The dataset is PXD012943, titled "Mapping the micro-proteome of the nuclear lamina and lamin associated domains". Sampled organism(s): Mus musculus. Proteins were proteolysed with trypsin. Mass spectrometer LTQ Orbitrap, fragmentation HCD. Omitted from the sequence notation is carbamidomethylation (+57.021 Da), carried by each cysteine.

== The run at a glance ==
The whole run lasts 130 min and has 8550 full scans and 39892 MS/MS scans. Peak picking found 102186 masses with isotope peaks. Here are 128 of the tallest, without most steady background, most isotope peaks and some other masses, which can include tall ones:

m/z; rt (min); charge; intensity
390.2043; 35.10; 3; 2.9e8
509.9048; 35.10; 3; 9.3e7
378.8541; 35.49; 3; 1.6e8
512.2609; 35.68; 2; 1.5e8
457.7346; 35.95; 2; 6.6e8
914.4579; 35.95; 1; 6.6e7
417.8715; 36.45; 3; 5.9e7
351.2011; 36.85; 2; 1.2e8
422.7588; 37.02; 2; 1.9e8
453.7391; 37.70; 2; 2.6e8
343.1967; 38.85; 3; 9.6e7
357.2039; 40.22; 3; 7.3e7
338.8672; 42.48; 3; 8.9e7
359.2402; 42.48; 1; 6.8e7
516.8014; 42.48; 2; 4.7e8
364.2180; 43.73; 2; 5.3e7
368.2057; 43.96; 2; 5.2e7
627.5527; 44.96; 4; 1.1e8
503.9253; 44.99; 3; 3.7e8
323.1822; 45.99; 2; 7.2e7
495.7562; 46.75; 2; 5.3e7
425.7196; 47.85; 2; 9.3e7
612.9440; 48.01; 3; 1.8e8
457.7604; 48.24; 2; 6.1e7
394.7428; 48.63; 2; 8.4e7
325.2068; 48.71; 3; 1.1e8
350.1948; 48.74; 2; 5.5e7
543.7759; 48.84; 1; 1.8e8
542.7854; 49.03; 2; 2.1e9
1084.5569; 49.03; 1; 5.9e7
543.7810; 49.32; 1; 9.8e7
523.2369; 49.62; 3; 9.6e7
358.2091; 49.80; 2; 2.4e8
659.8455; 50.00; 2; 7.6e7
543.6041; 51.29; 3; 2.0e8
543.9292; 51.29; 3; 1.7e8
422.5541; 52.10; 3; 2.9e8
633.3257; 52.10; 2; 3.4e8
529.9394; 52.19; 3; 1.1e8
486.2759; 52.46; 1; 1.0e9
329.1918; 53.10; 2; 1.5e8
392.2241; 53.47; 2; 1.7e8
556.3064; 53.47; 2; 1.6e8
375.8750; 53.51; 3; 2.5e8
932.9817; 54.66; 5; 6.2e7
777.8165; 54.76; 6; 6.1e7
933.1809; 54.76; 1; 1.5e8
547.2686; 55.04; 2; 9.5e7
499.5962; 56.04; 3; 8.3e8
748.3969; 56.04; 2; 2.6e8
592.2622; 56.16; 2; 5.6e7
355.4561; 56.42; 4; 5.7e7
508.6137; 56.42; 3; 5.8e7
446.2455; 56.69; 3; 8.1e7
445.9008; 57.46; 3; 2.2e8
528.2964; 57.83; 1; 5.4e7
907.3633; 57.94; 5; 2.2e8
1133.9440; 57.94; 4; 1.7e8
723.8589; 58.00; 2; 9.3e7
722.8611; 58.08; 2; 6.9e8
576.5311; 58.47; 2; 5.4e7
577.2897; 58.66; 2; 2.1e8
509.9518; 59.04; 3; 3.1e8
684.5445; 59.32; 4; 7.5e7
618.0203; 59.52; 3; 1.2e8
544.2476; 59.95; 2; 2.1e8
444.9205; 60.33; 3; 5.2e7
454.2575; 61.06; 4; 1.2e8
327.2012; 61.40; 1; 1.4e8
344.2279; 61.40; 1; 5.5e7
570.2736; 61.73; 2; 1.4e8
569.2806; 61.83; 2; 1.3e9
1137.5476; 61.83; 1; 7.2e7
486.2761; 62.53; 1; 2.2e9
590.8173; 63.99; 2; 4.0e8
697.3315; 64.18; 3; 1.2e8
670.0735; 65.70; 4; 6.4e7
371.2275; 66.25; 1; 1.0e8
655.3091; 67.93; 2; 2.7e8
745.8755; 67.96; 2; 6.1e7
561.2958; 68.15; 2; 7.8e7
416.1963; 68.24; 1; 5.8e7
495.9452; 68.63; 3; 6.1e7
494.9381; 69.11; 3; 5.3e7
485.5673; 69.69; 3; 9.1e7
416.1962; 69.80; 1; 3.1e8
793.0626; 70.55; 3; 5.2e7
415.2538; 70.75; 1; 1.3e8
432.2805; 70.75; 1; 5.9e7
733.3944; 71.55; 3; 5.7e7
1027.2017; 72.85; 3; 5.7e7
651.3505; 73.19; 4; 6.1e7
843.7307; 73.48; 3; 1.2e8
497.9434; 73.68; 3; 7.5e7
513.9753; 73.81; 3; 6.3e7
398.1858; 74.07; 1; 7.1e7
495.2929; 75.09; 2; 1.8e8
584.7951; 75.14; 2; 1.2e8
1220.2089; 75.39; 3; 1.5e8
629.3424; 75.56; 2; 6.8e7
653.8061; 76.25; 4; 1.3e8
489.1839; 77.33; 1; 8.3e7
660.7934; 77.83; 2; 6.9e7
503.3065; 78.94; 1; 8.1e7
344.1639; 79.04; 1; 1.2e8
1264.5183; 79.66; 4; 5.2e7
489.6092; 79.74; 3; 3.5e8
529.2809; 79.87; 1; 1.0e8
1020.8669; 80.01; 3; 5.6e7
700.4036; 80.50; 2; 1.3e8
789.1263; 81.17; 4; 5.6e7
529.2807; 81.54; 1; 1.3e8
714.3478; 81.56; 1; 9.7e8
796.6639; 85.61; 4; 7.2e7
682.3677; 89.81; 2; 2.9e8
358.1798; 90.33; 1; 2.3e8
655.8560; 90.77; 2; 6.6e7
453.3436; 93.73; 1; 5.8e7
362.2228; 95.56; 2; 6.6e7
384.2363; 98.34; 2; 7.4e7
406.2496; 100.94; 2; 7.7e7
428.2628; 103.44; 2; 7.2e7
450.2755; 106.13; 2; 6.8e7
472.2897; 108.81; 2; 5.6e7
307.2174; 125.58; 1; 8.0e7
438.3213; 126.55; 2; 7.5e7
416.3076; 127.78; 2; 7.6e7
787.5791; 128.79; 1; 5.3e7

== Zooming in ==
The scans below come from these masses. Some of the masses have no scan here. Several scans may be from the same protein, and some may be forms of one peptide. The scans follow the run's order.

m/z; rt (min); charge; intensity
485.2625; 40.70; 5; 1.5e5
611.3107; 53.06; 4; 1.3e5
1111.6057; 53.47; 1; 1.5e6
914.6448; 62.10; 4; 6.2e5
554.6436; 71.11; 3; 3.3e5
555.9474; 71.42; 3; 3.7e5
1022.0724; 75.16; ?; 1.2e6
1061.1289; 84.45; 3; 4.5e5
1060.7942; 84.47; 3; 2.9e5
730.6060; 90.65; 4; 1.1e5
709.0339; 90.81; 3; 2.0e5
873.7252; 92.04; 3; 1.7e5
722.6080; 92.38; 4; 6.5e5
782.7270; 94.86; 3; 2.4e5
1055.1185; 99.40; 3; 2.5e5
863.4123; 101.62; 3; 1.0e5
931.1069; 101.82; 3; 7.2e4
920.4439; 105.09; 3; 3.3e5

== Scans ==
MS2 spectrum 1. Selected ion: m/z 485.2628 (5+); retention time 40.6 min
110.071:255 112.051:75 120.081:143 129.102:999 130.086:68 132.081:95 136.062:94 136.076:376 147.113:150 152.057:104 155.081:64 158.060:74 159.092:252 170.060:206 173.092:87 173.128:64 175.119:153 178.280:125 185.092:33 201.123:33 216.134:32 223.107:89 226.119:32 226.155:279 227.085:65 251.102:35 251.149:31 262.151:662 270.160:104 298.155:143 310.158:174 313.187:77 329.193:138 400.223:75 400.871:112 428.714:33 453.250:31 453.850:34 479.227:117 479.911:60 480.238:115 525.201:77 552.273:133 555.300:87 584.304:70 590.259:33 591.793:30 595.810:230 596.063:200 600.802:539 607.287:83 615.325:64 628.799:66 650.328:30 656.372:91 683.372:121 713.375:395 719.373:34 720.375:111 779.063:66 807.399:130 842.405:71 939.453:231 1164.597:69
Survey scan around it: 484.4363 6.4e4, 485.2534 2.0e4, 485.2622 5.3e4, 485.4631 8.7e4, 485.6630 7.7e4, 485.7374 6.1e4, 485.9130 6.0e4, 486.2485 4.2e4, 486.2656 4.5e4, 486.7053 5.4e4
Putative IDs:
1) WKPSKEAAVPKPSAPSRVEDSR (60%)
2) other (40%)
From: a variant or close relative of 28S rRNA (cytosine-C(5))-methyltransferase (Nop2, Q922K7), if the peptide is right
Annotation: y1 at 175.119, y2 at 262.151, y10 2+ at 552.273, y11 2+ at 600.802, y11 3+ at 400.871, y13 2+ at 713.375, y11-H2O 2+ at 591.793, b2-NH3 at 298.155, int(KPS) at 313.187, int(PSKEAA) at 584.304, immonium W at 159.092
Looks chimeric with: YSLQAM(+15.99)NK (2+, m/z 485.74): y1 at 147.113, b2 at 251.102, y4 at 479.227, y5 at 607.287, y6 at 720.375, y7 at 807.399

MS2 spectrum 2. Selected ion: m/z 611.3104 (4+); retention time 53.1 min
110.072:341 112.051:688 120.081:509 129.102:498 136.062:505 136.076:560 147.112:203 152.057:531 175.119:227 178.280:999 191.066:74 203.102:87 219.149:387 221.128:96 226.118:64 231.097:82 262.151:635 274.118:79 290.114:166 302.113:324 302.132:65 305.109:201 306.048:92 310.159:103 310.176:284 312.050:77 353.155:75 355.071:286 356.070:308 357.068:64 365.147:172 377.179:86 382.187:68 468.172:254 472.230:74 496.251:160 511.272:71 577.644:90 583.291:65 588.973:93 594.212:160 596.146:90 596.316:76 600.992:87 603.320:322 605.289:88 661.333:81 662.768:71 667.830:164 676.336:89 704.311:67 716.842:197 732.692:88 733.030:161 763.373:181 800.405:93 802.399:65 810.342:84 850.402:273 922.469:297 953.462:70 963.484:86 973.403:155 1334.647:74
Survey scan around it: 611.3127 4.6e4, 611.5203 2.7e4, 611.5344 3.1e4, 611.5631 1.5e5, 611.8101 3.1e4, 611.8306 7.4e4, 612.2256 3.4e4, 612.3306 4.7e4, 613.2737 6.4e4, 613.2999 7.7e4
Putative IDs:
1) VFSQHPFHKLEELSSGNKDSR (99%)
From: a variant or close relative of CCAAT/enhancer-binding protein zeta (Cebpz, P53569)
Annotation: y1 at 175.119, y2 at 262.151, y3 at 377.179, y5 2+ at 310.159, y6 at 676.336, y6 3+ at 226.118, y7 at 763.373, y7 2+ at 382.187, y8 at 850.402, y9 at 963.484, y12 at 1334.647, y12 2+ at 667.830, y14 2+ at 800.405, y16 2+ at 922.469, y19 3+ at 732.692, a2 at 219.149, int(SQH) at 353.155, immonium H at 110.072, immonium F at 120.081, y19 3+ iso1 at 733.030

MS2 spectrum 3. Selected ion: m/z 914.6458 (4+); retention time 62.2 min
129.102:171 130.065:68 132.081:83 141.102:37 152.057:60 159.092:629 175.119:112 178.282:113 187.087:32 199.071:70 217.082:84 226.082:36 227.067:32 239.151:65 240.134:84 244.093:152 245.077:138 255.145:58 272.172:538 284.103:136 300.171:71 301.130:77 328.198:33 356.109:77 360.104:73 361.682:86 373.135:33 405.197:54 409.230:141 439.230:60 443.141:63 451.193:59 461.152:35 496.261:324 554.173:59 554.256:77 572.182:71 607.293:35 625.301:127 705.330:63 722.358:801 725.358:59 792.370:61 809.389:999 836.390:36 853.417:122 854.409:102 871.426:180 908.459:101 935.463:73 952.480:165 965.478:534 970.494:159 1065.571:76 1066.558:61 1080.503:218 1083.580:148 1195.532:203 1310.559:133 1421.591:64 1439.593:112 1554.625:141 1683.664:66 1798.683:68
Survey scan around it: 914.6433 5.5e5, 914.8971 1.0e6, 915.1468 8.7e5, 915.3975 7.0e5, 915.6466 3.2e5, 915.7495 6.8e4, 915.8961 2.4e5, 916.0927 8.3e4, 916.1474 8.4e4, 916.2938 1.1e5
Putative IDs:
1) QKAQDATAGVLWNEEDTDEDEDDDGVSPESHPR (99%)
From: 28S rRNA (cytosine-C(5))-methyltransferase (Nop2, Q922K7)
Annotation: y1 at 175.119, y2 at 272.172, y3 at 409.230, y4 at 496.261, y5 at 625.301, y6 at 722.358, y6 2+ at 361.682, y7 at 809.389, y7 2+ at 405.197, y8 at 908.459, y9 at 965.478, y10 at 1080.503, y11 at 1195.532, y12 at 1310.559, y13 at 1439.593, y14 at 1554.625, y15 at 1683.664, y16 at 1798.683, y25 2+ at 1421.591, b3 at 328.198, b9 at 871.426, b10 at 970.494, b11 at 1083.580, y2-NH3 at 255.145, y5-H2O at 607.293, y6-NH3 at 705.330, y7-NH3 at 792.370, b2-H2O at 239.151, b2-NH3 at 240.134, b4-NH3 at 439.230, b5-NH3 at 554.256, b7-H2O at 725.358, b9-H2O at 853.417, b9-NH3 at 854.409, b10-H2O at 952.480, b11-H2O at 1065.571, b11-NH3 at 1066.558, int(DT-H2O) at 199.071, int(DT) at 217.082, int(ED-H2O) at 227.067, int(QD) at 244.093, int(ED) at 245.077, int(LW) at 300.171, int(WN) at 301.130, int(DED) at 360.104, int(NEE) at 373.135, int(PESH) at 451.193, int(EDTD) at 461.152, immonium W at 159.092

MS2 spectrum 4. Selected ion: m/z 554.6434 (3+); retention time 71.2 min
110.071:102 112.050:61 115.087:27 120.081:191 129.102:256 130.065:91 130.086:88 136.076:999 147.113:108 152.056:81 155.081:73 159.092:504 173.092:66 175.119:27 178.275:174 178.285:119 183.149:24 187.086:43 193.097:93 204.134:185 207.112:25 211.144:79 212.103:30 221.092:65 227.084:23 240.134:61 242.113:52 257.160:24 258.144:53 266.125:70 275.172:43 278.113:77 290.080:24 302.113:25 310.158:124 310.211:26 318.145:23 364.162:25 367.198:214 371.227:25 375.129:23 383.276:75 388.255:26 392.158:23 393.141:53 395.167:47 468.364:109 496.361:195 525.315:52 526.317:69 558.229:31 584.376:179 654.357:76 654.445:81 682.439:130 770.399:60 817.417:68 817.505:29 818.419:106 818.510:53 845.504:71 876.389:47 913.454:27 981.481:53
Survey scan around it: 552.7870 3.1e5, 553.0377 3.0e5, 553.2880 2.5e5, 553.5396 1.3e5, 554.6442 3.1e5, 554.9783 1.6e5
Putative IDs:
1) RLILWYYEHQLK (85%)
2) RLILWYYEHLQK (10%)
Two adjacent residues could be the other way round.
From: CCAAT/enhancer-binding protein zeta (Cebpz, P53569)
Annotation under the best match: y1 at 147.113, y3 at 388.255, y4 at 525.315, y5 at 654.357, y6 at 817.417, b3 at 383.276, b4 at 496.361, b5 at 682.439, b6 at 845.504, y1-H2O at 129.102, y1-NH3 at 130.086, y3-NH3 at 371.227, a4 at 468.364, a5 at 654.445, a6 at 817.505, int(HQ) at 266.125, int(EHQ) at 395.167, int(YEHQ) at 558.229, immonium H at 110.071, immonium Y at 136.076, immonium W at 159.092

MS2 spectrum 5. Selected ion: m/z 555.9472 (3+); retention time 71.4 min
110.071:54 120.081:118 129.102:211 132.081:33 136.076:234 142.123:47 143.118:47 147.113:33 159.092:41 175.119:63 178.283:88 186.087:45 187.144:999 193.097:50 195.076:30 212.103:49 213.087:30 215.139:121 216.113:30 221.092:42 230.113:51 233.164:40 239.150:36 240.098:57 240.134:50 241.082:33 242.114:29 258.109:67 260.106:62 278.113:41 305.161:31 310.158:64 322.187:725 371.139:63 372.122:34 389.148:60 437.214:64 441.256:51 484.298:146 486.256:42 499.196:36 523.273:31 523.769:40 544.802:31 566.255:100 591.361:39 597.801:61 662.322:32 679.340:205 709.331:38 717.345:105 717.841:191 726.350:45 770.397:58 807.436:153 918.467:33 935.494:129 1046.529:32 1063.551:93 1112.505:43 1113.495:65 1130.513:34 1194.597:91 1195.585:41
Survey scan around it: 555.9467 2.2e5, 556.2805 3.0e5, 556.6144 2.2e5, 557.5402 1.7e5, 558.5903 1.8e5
Putative IDs:
1) TIQEMQQKLEDFR (99%)
From: Alpha-actinin-4 (Actn4, P57780)
Annotation: y1 at 175.119, y2 at 322.187, y3 at 437.214, y4 at 566.255, y5 at 679.340, y6 at 807.436, y7 at 935.494, y8 at 1063.551, y9 at 1194.597, y9 2+ at 597.801, y10 2+ at 662.322, y11 2+ at 726.350, b2 at 215.139, y2-NH3 at 305.161, y7-NH3 at 918.467, y8-NH3 at 1046.529, y8-H2O 2+ at 523.273, y8-NH3 2+ at 523.769, y11-H2O 2+ at 717.345, y11-NH3 2+ at 717.841, a2 at 187.144, int(QE-CO) at 230.113, int(QE-H2O) at 240.098, int(QE) at 258.109, int(MQ) at 260.106, int(QEM-H2O) at 371.139, int(QEM) at 389.148, int(KLED) at 486.256, immonium F at 120.081

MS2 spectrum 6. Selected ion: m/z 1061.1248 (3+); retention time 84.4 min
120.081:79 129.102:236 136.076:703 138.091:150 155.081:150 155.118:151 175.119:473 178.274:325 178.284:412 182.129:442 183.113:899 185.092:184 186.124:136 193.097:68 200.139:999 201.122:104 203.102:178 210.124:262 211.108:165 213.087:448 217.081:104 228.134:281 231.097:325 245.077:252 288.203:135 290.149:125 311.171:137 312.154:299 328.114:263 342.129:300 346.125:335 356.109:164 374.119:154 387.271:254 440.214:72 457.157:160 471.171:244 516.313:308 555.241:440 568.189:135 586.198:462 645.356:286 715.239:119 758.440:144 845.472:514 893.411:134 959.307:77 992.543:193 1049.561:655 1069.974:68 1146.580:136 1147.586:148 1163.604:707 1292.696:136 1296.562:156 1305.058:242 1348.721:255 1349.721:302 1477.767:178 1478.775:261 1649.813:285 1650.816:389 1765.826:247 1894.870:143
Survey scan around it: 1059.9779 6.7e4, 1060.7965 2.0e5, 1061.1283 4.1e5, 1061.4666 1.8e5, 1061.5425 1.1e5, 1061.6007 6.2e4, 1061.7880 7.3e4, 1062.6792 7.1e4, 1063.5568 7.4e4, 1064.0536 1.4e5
Putative IDs: unidentified

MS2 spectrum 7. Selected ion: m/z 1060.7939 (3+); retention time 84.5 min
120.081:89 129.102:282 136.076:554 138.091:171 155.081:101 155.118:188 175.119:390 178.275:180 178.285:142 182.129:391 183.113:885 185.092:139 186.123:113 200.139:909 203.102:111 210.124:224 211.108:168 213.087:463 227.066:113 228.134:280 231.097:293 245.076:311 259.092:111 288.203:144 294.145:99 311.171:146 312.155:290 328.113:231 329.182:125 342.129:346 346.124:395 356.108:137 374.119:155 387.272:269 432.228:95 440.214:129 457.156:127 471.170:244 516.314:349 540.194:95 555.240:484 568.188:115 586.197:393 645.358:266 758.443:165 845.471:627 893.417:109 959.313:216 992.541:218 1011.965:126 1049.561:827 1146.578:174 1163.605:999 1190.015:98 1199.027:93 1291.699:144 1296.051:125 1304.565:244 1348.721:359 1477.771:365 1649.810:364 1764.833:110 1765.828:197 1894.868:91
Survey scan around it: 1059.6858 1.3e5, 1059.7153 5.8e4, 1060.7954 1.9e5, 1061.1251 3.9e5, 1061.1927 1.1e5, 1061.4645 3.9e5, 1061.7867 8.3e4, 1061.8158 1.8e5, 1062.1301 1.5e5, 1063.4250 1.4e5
Putative IDs:
1) QVTEDPDEEDEEDGDEGKNGFSLEEVLR (99%)
From: CCAAT/enhancer-binding protein zeta (Cebpz, P53569)
Annotation: y1 at 175.119, y2 at 288.203, y3 at 387.272, y4 at 516.314, y5 at 645.358, y6 at 758.443, y7 at 845.471, y8 at 992.541, y9 at 1049.561, y10 at 1163.605, y11 at 1291.699, y12 at 1348.721, y13 at 1477.771, y15 at 1649.810, y16 at 1764.833, y18 2+ at 1011.965, y23 2+ at 1304.565, b2 at 228.134, b3 at 329.182, y10-NH3 at 1146.578, y21-NH3 2+ at 1190.015, y23-NH3 2+ at 1296.051, b2-H2O at 210.124, b2-NH3 at 211.108, b3-H2O at 311.171, b3-NH3 at 312.155, b4-H2O at 440.214, b5-H2O at 555.240, a2 at 200.139, int(DP-CO) at 185.092, int(GK) at 186.123, int(TE-CO) at 203.102, int(DP) at 213.087, int(ED-H2O) at 227.066, int(TE) at 231.097, int(ED) at 245.076, int(EE) at 259.092, int(DPD) at 328.113, int(EDP) at 342.129, int(TED) at 346.124, int(DEE-H2O) at 356.108, int(DEE) at 374.119, int(EDPD) at 457.156, int(PDEE) at 471.170, int(PDEED) at 586.197, immonium F at 120.081, y16 iso1 at 1765.828

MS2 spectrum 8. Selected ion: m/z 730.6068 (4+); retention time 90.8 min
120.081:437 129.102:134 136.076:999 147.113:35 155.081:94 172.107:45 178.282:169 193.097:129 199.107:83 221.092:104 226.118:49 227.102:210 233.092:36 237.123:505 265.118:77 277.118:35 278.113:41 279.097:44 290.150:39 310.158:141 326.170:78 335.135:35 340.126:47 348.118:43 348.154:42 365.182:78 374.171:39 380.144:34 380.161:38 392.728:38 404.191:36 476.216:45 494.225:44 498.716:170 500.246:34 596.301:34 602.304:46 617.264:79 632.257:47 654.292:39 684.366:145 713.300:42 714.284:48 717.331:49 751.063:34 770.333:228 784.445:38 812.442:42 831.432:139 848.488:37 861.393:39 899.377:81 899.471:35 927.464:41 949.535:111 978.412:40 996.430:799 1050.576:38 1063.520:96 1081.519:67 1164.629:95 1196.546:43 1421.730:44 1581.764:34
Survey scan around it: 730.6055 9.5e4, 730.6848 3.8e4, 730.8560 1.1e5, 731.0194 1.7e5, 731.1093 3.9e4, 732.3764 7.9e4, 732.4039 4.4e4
Putative IDs:
1) TYDPFSRNPLFCGAENTTLW(+31.99)ELKK (35%)
2) other (65%)
From: CCAAT/enhancer-binding protein zeta (Cebpz, P53569), if the peptide is right
Annotation: y1 at 147.113, y6 at 848.488, y7 at 949.535, y8 at 1050.576, y9 at 1164.629, y12 at 1421.730, y13 at 1581.764, b2 at 265.118, b3 at 380.144, b10 2+ at 596.301, y1-H2O at 129.102, a2 at 237.123, int(PFSRN) at 602.304, immonium F at 120.081, immonium Y at 136.076

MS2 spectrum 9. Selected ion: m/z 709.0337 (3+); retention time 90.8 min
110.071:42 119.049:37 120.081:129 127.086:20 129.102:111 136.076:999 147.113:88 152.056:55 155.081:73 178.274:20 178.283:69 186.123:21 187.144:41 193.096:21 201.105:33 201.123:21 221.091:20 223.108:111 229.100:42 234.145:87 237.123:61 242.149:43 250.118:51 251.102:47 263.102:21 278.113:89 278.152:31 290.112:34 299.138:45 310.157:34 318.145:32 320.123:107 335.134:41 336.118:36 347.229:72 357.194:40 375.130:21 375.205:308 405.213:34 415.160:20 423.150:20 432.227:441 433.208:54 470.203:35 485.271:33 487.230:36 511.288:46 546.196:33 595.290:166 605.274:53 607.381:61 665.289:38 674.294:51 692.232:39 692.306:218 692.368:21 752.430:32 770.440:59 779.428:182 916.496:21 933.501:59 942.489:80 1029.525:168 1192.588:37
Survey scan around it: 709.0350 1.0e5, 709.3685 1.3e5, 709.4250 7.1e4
Putative IDs:
1) LQKDLATYYSYGDFLLSK (99%)
From: 28S rRNA (cytosine-C(5))-methyltransferase (Nop2, Q922K7)
Annotation: y1 at 147.113, y2 at 234.145, y3 at 347.229, y5 at 607.381, y7 at 779.428, y8 at 942.489, y9 at 1029.525, y10 at 1192.588, b2 at 242.149, b4 at 485.271, b7 at 770.440, b8 at 933.501, y1-H2O at 129.102, b7-H2O at 752.430, int(YG-CO) at 193.096, int(LS) at 201.123, int(YG) at 221.091, int(YS-CO) at 223.108, int(YS) at 251.102, int(DF) at 263.102, int(GDF) at 320.123, int(YGD) at 336.118, int(SYGD) at 423.150, int(GDFL) at 433.208, immonium F at 120.081, immonium Y at 136.076

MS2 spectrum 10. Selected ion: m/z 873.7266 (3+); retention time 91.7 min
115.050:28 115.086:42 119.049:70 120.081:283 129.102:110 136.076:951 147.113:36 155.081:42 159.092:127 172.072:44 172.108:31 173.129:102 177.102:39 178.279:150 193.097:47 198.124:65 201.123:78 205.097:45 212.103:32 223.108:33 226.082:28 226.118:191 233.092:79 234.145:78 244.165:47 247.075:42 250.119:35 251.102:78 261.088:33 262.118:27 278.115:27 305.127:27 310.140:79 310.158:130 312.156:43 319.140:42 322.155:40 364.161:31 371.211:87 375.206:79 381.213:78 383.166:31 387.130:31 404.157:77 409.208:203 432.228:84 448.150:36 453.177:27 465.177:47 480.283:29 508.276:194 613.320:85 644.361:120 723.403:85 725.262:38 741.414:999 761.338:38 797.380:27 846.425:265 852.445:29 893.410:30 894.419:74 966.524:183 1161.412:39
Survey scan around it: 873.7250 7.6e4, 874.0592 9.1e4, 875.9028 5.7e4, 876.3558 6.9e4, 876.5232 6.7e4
Putative IDs:
1) WYDMEYSGEYSLEPQPPDVVSK (90%)
From: CCAAT/enhancer-binding protein zeta (Cebpz, P53569)
Annotation: y1 at 147.113, y2 at 234.145, y6 at 644.361, y7 at 741.414, y7 2+ at 371.211, y9 at 966.524, b3 at 465.177, b5 at 725.262, b9 at 1161.412, y1-H2O at 129.102, y7-H2O at 723.403, y8-NH3 at 852.445, a2 at 322.155, int(SL-CO) at 173.129, int(PQ-CO) at 198.124, int(SL) at 201.123, int(YS-CO) at 223.108, int(PQ) at 226.118, int(YS-H2O) at 233.092, int(DM) at 247.075, int(YS) at 251.102, int(ME) at 261.088, int(PPD) at 310.140, int(PDV) at 312.156, int(PPDV) at 409.208, int(PPDVV) at 508.276, immonium Y at 136.076, immonium W at 159.092

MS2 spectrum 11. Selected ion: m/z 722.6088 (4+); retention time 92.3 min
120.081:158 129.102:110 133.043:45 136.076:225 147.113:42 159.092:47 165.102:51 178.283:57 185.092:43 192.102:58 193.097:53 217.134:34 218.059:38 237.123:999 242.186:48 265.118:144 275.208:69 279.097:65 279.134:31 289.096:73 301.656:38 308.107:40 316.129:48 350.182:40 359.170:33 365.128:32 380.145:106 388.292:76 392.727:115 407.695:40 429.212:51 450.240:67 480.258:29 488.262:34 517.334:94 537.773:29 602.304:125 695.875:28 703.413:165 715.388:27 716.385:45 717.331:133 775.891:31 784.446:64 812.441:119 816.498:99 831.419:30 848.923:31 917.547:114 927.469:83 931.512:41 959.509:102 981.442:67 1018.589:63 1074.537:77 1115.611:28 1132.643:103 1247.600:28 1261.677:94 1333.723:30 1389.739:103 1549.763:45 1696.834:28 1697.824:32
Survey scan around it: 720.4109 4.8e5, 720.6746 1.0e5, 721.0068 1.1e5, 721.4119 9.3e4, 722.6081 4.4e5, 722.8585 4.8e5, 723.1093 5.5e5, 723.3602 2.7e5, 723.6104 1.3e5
Putative IDs:
1) TYDPFSRNPLFCGAENTTLWELKK (99%)
From: CCAAT/enhancer-binding protein zeta (Cebpz, P53569)
Annotation: y1 at 147.113, y2 at 275.208, y3 at 388.292, y4 at 517.334, y5 at 703.413, y6 at 816.498, y7 at 917.547, y8 at 1018.589, y9 at 1132.643, y10 at 1261.677, y12 at 1389.739, y13 at 1549.763, y14 at 1696.834, y14 2+ at 848.923, b2 at 265.118, b3 at 380.145, b8 at 981.442, y1-H2O at 129.102, y9-NH3 at 1115.611, a2 at 237.123, int(CG) at 218.059, int(LK) at 242.186, int(YD) at 279.097, int(CGA) at 289.096, int(FC) at 308.107, int(WE) at 316.129, int(FCG) at 365.128, int(LWE) at 429.212, int(PFSR) at 488.262, int(PFSRN) at 602.304, immonium F at 120.081, immonium C(cam) at 133.043, immonium Y at 136.076, immonium W at 159.092, y14 iso1 at 1697.824

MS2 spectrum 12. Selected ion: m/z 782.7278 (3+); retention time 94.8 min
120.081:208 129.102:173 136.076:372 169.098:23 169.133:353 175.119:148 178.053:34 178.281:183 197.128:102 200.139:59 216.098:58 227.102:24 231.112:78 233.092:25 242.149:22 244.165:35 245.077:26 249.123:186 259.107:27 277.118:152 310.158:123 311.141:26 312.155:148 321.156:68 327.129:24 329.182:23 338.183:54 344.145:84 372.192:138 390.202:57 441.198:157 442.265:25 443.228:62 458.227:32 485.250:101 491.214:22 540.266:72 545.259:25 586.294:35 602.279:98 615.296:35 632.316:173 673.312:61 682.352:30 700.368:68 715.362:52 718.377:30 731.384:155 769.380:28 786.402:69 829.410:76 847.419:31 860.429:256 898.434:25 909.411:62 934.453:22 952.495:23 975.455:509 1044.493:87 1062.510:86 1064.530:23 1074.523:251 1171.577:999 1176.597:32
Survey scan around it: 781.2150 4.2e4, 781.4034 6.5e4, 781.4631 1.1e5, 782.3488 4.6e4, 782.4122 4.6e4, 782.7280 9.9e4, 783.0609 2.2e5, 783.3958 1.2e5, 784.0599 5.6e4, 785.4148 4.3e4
Putative IDs:
1) EFLAKEESQIPVDEVFFYR (99%)
From: CCAAT/enhancer-binding protein zeta (Cebpz, P53569)
Annotation: y1 at 175.119, y2 at 338.183, y3 at 485.250, y4 at 632.316, y5 at 731.384, y6 at 860.429, y7 at 975.455, y8 at 1074.523, y9 at 1171.577, y9 2+ at 586.294, b2 at 277.118, b3 at 390.202, b6 at 718.377, b7 at 847.419, b8 at 934.453, b9 at 1062.510, y2-NH3 at 321.156, y4-NH3 at 615.296, b2-H2O at 259.107, b3-H2O at 372.192, b4-H2O at 443.228, b6-H2O at 700.368, b7-H2O at 829.410, b9-H2O at 1044.493, a2 at 249.123, int(PV-CO) at 169.133, int(PV) at 197.128, int(AK) at 200.139, int(SQ) at 216.098, int(QI) at 242.149, int(DE) at 245.077, int(FY) at 311.141, int(PVD) at 312.155, int(AKE) at 329.182, int(VDE) at 344.145, int(PVDE) at 441.198, int(LAKE) at 442.265, int(AKEE) at 458.227, int(DEVF) at 491.214, int(PVDEV) at 540.266, immonium F at 120.081, immonium Y at 136.076

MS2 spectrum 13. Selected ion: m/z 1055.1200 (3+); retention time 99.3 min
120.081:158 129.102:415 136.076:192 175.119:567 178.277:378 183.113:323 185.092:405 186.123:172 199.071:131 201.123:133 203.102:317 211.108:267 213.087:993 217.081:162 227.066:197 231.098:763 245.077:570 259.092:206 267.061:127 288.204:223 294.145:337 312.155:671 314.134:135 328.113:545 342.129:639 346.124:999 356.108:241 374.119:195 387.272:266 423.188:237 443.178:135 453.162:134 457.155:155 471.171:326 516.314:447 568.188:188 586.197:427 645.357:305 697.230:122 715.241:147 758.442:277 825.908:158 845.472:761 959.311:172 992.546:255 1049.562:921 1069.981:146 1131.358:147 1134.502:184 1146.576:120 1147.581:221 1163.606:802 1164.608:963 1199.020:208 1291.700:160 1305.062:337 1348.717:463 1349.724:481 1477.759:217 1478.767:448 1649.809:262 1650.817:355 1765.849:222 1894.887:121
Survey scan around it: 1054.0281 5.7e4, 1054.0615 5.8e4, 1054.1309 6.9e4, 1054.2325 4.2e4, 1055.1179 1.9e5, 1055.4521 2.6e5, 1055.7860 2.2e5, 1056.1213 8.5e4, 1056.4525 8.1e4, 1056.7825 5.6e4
Relative to scan 7, the neutral mass is about 17.02 Da lighter. The peaks in common include that scan's y7, y8, y9, y10, y11, y12, y13 and y15. Moved by the same mass: scan 7's b2 to 211.108, b3 to 312.155.
Putative IDs:
1) (-17.03)-QVTEDPDEEDEEDGDEGKNGFSLEEVLR (99%)
From: CCAAT/enhancer-binding protein zeta (Cebpz, P53569)
Annotation: y1 at 175.119, y2 at 288.204, y3 at 387.272, y4 at 516.314, y5 at 645.357, y6 at 758.442, y7 at 845.472, y8 at 992.546, y9 at 1049.562, y10 at 1163.606, y11 at 1291.700, y12 at 1348.717, y13 at 1477.759, y15 at 1649.809, b2 at 211.108, b3 at 312.155, y10-NH3 at 1146.576, b3-H2O at 294.145, b4-H2O at 423.188, a2 at 183.113, int(DPD) at 328.113, int(EDP) at 342.129, int(TED) at 346.124, int(DEE-H2O) at 356.108, int(DEE) at 374.119, int(TEDP) at 443.178, int(EDPD) at 457.155, int(PDEE) at 471.171, int(PDEED) at 586.197, int(PDEEDE) at 715.241, immonium F at 120.081, y10 iso1 at 1164.608, y12 iso1 at 1349.724, y15 iso1 at 1650.817

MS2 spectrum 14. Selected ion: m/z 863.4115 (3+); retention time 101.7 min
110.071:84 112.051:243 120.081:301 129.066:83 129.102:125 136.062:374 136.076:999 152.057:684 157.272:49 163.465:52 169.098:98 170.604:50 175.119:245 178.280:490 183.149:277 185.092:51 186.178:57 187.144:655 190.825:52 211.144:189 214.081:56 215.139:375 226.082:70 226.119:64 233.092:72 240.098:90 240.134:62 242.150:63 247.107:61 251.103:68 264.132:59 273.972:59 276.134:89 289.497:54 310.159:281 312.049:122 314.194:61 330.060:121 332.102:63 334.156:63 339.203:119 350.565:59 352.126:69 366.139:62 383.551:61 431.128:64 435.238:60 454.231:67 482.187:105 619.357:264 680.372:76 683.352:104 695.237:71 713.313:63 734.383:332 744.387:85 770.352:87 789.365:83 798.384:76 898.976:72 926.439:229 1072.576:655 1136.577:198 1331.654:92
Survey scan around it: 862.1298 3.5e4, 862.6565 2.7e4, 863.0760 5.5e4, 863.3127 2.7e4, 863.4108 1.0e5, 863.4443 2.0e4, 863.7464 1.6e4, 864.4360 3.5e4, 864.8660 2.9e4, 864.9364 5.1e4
Putative IDs:
1) TILEGNCIQYSGDPLQDFTLM(+15.99)R isolated at M+1 (90%)
From: CCAAT/enhancer-binding protein zeta (Cebpz, P53569)
Annotation: y1 at 175.119, y3 at 435.238, y5 at 683.352, y6 at 798.384, y7 at 926.439, y9 at 1136.577, b2 at 215.139, y5-CH4SO at 619.357, y6-CH4SO at 734.383, y9-CH4SO at 1072.576, y12-CH4SO at 1331.654, b7-H2O at 770.352, a2 at 187.144, int(GNC) at 332.102, int(PLQ) at 339.203, int(DPLQ) at 454.231, immonium F at 120.081, immonium Y at 136.076

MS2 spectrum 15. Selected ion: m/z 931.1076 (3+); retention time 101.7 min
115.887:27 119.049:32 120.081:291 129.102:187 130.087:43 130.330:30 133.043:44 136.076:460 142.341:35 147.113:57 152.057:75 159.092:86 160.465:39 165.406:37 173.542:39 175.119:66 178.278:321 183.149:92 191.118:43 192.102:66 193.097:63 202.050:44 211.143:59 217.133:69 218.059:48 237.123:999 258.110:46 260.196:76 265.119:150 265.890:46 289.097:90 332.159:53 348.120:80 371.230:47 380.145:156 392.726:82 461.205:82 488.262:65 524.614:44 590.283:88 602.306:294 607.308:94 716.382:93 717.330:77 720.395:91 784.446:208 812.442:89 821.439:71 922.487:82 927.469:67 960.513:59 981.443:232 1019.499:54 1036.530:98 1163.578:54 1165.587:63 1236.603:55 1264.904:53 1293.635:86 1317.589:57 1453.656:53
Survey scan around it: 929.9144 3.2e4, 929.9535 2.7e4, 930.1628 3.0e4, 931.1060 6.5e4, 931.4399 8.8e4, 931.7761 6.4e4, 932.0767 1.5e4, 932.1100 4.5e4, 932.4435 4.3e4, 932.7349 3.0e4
Against scan 11, the neutral mass is about 96.11 Da lighter. Shared peaks include that scan's b2, b3, b8 and y1. Moved by the same mass: that scan's y5 to 607.308 (y4 here), y6 to 720.395 (y5 here), y7 to 821.439 (y6 here), y8 to 922.487 (y7 here), y9 to 1036.530 (y8 here).
Putative IDs:
1) TYDPFSRNPLFCGAENTTLW(+31.99)ELK (90%)
From: CCAAT/enhancer-binding protein zeta (Cebpz, P53569)
Annotation: y1 at 147.113, y2 at 260.196, y4 at 607.308, y5 at 720.395, y6 at 821.439, y7 at 922.487, y8 at 1036.530, y9 at 1165.587, y10 at 1236.603, y11 at 1293.635, y12 at 1453.656, b2 at 265.119, b3 at 380.145, b8 at 981.443, y1-H2O at 129.102, y1-NH3 at 130.087, y3-H2O at 371.230, y4-NH3 at 590.283, y8-NH3 at 1019.499, a2 at 237.123, int(PL-CO) at 183.149, int(PL) at 211.143, int(CG) at 218.059, int(GAE) at 258.110, int(CGA) at 289.097, int(LW(+31.99)) at 332.159, int(W(+31.99)E) at 348.120, int(LW(+31.99)E) at 461.205, int(PFSR) at 488.262, int(PFSRN) at 602.306, immonium F at 120.081, immonium C(cam) at 133.043, immonium Y at 136.076, immonium W at 159.092

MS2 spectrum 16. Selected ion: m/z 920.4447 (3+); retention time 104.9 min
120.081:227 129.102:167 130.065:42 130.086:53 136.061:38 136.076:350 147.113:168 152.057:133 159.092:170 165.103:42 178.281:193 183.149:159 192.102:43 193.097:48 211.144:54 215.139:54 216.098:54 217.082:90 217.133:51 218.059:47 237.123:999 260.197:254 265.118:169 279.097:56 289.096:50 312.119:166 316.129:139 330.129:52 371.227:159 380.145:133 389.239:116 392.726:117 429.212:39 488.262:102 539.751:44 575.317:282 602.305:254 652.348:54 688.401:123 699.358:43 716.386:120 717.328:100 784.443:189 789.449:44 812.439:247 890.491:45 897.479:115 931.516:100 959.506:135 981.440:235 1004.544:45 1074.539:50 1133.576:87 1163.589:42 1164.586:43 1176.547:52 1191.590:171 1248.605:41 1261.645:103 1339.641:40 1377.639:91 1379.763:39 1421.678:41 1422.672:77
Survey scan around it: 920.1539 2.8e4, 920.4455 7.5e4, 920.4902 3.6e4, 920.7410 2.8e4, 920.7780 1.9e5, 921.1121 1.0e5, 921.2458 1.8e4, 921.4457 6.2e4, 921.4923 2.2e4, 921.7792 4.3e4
Compared with scan 15, this peptide measures about 31.99 Da lighter. The peaks in common include scan 15's b2, b3, b8, y1 and y2. Shifted by that mass: scan 15's y4 to 575.317, y5 to 688.401, y6 to 789.449, y7 to 890.491, y8 to 1004.544.
Putative IDs:
1) TYDPFSRNPLFCGAENTTLWELK (99%)
From: CCAAT/enhancer-binding protein zeta (Cebpz, P53569)
Annotation: y1 at 147.113, y2 at 260.197, y3 at 389.239, y4 at 575.317, y5 at 688.401, y6 at 789.449, y7 at 890.491, y8 at 1004.544, y9 at 1133.576, y11 at 1261.645, y12 at 1421.678, b2 at 265.118, b3 at 380.145, b8 at 981.440, b9 2+ at 539.751, b10 at 1191.590, y1-H2O at 129.102, y1-NH3 at 130.086, y3-H2O at 371.227, a2 at 237.123, a10 at 1163.589, int(PL-CO) at 183.149, int(PL) at 211.144, int(TL) at 215.139, int(NT) at 216.098, int(CG) at 218.059, int(YD) at 279.097, int(CGA) at 289.096, int(WE) at 316.129, int(LWE) at 429.212, int(PFSR) at 488.262, int(PFSRN) at 602.305, int(PFSRNP) at 699.358, immonium F at 120.081, immonium Y at 136.076, immonium W at 159.092, a10 iso1 at 1164.586

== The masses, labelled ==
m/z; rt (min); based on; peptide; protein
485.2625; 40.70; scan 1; WKPSKEAAVPKPSAPSRVEDSR (uncertain); a variant or close relative of Nop2, if the peptide is right
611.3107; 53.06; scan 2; VFSQHPFHKLEELSSGNKDSR; a variant or close relative of Cebpz
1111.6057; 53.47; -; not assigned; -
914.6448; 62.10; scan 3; QKAQDATAGVLWNEEDTDEDEDDDGVSPESHPR; Nop2
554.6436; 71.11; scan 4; RLILWYYEHQLK; Cebpz
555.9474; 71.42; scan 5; TIQEMQQKLEDFR; Actn4
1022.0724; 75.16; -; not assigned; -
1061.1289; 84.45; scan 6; not assigned; -
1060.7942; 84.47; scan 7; QVTEDPDEEDEEDGDEGKNGFSLEEVLR; Cebpz
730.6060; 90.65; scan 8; TYDPFSRNPLFCGAENTTLW(+31.99)ELKK (only a guess); Cebpz, if the peptide is right
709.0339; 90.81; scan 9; LQKDLATYYSYGDFLLSK; Nop2
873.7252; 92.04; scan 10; WYDMEYSGEYSLEPQPPDVVSK; Cebpz
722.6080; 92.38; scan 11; TYDPFSRNPLFCGAENTTLWELKK; Cebpz
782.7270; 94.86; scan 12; EFLAKEESQIPVDEVFFYR; Cebpz
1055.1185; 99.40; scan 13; (-17.03)-QVTEDPDEEDEEDGDEGKNGFSLEEVLR; Cebpz
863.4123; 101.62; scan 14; TILEGNCIQYSGDPLQDFTLM(+15.99)R isolated at M+1; Cebpz
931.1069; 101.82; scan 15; TYDPFSRNPLFCGAENTTLW(+31.99)ELK; Cebpz
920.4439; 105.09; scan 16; TYDPFSRNPLFCGAENTTLWELK; Cebpz

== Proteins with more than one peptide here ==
- Scans 2, 4, 7, 10, 11, 12, 13, 14, 15 and 16: 8 peptides of CCAAT/enhancer-binding protein zeta (Cebpz, P53569) or of its close relatives. Scan 8 may belong here too.
- Scans 3 and 9: 2 peptides of 28S rRNA (cytosine-C(5))-methyltransferase (Nop2, Q922K7). These scans cover residues 153-185 and 255-272 of its 793 residues. Scan 1 may belong here too.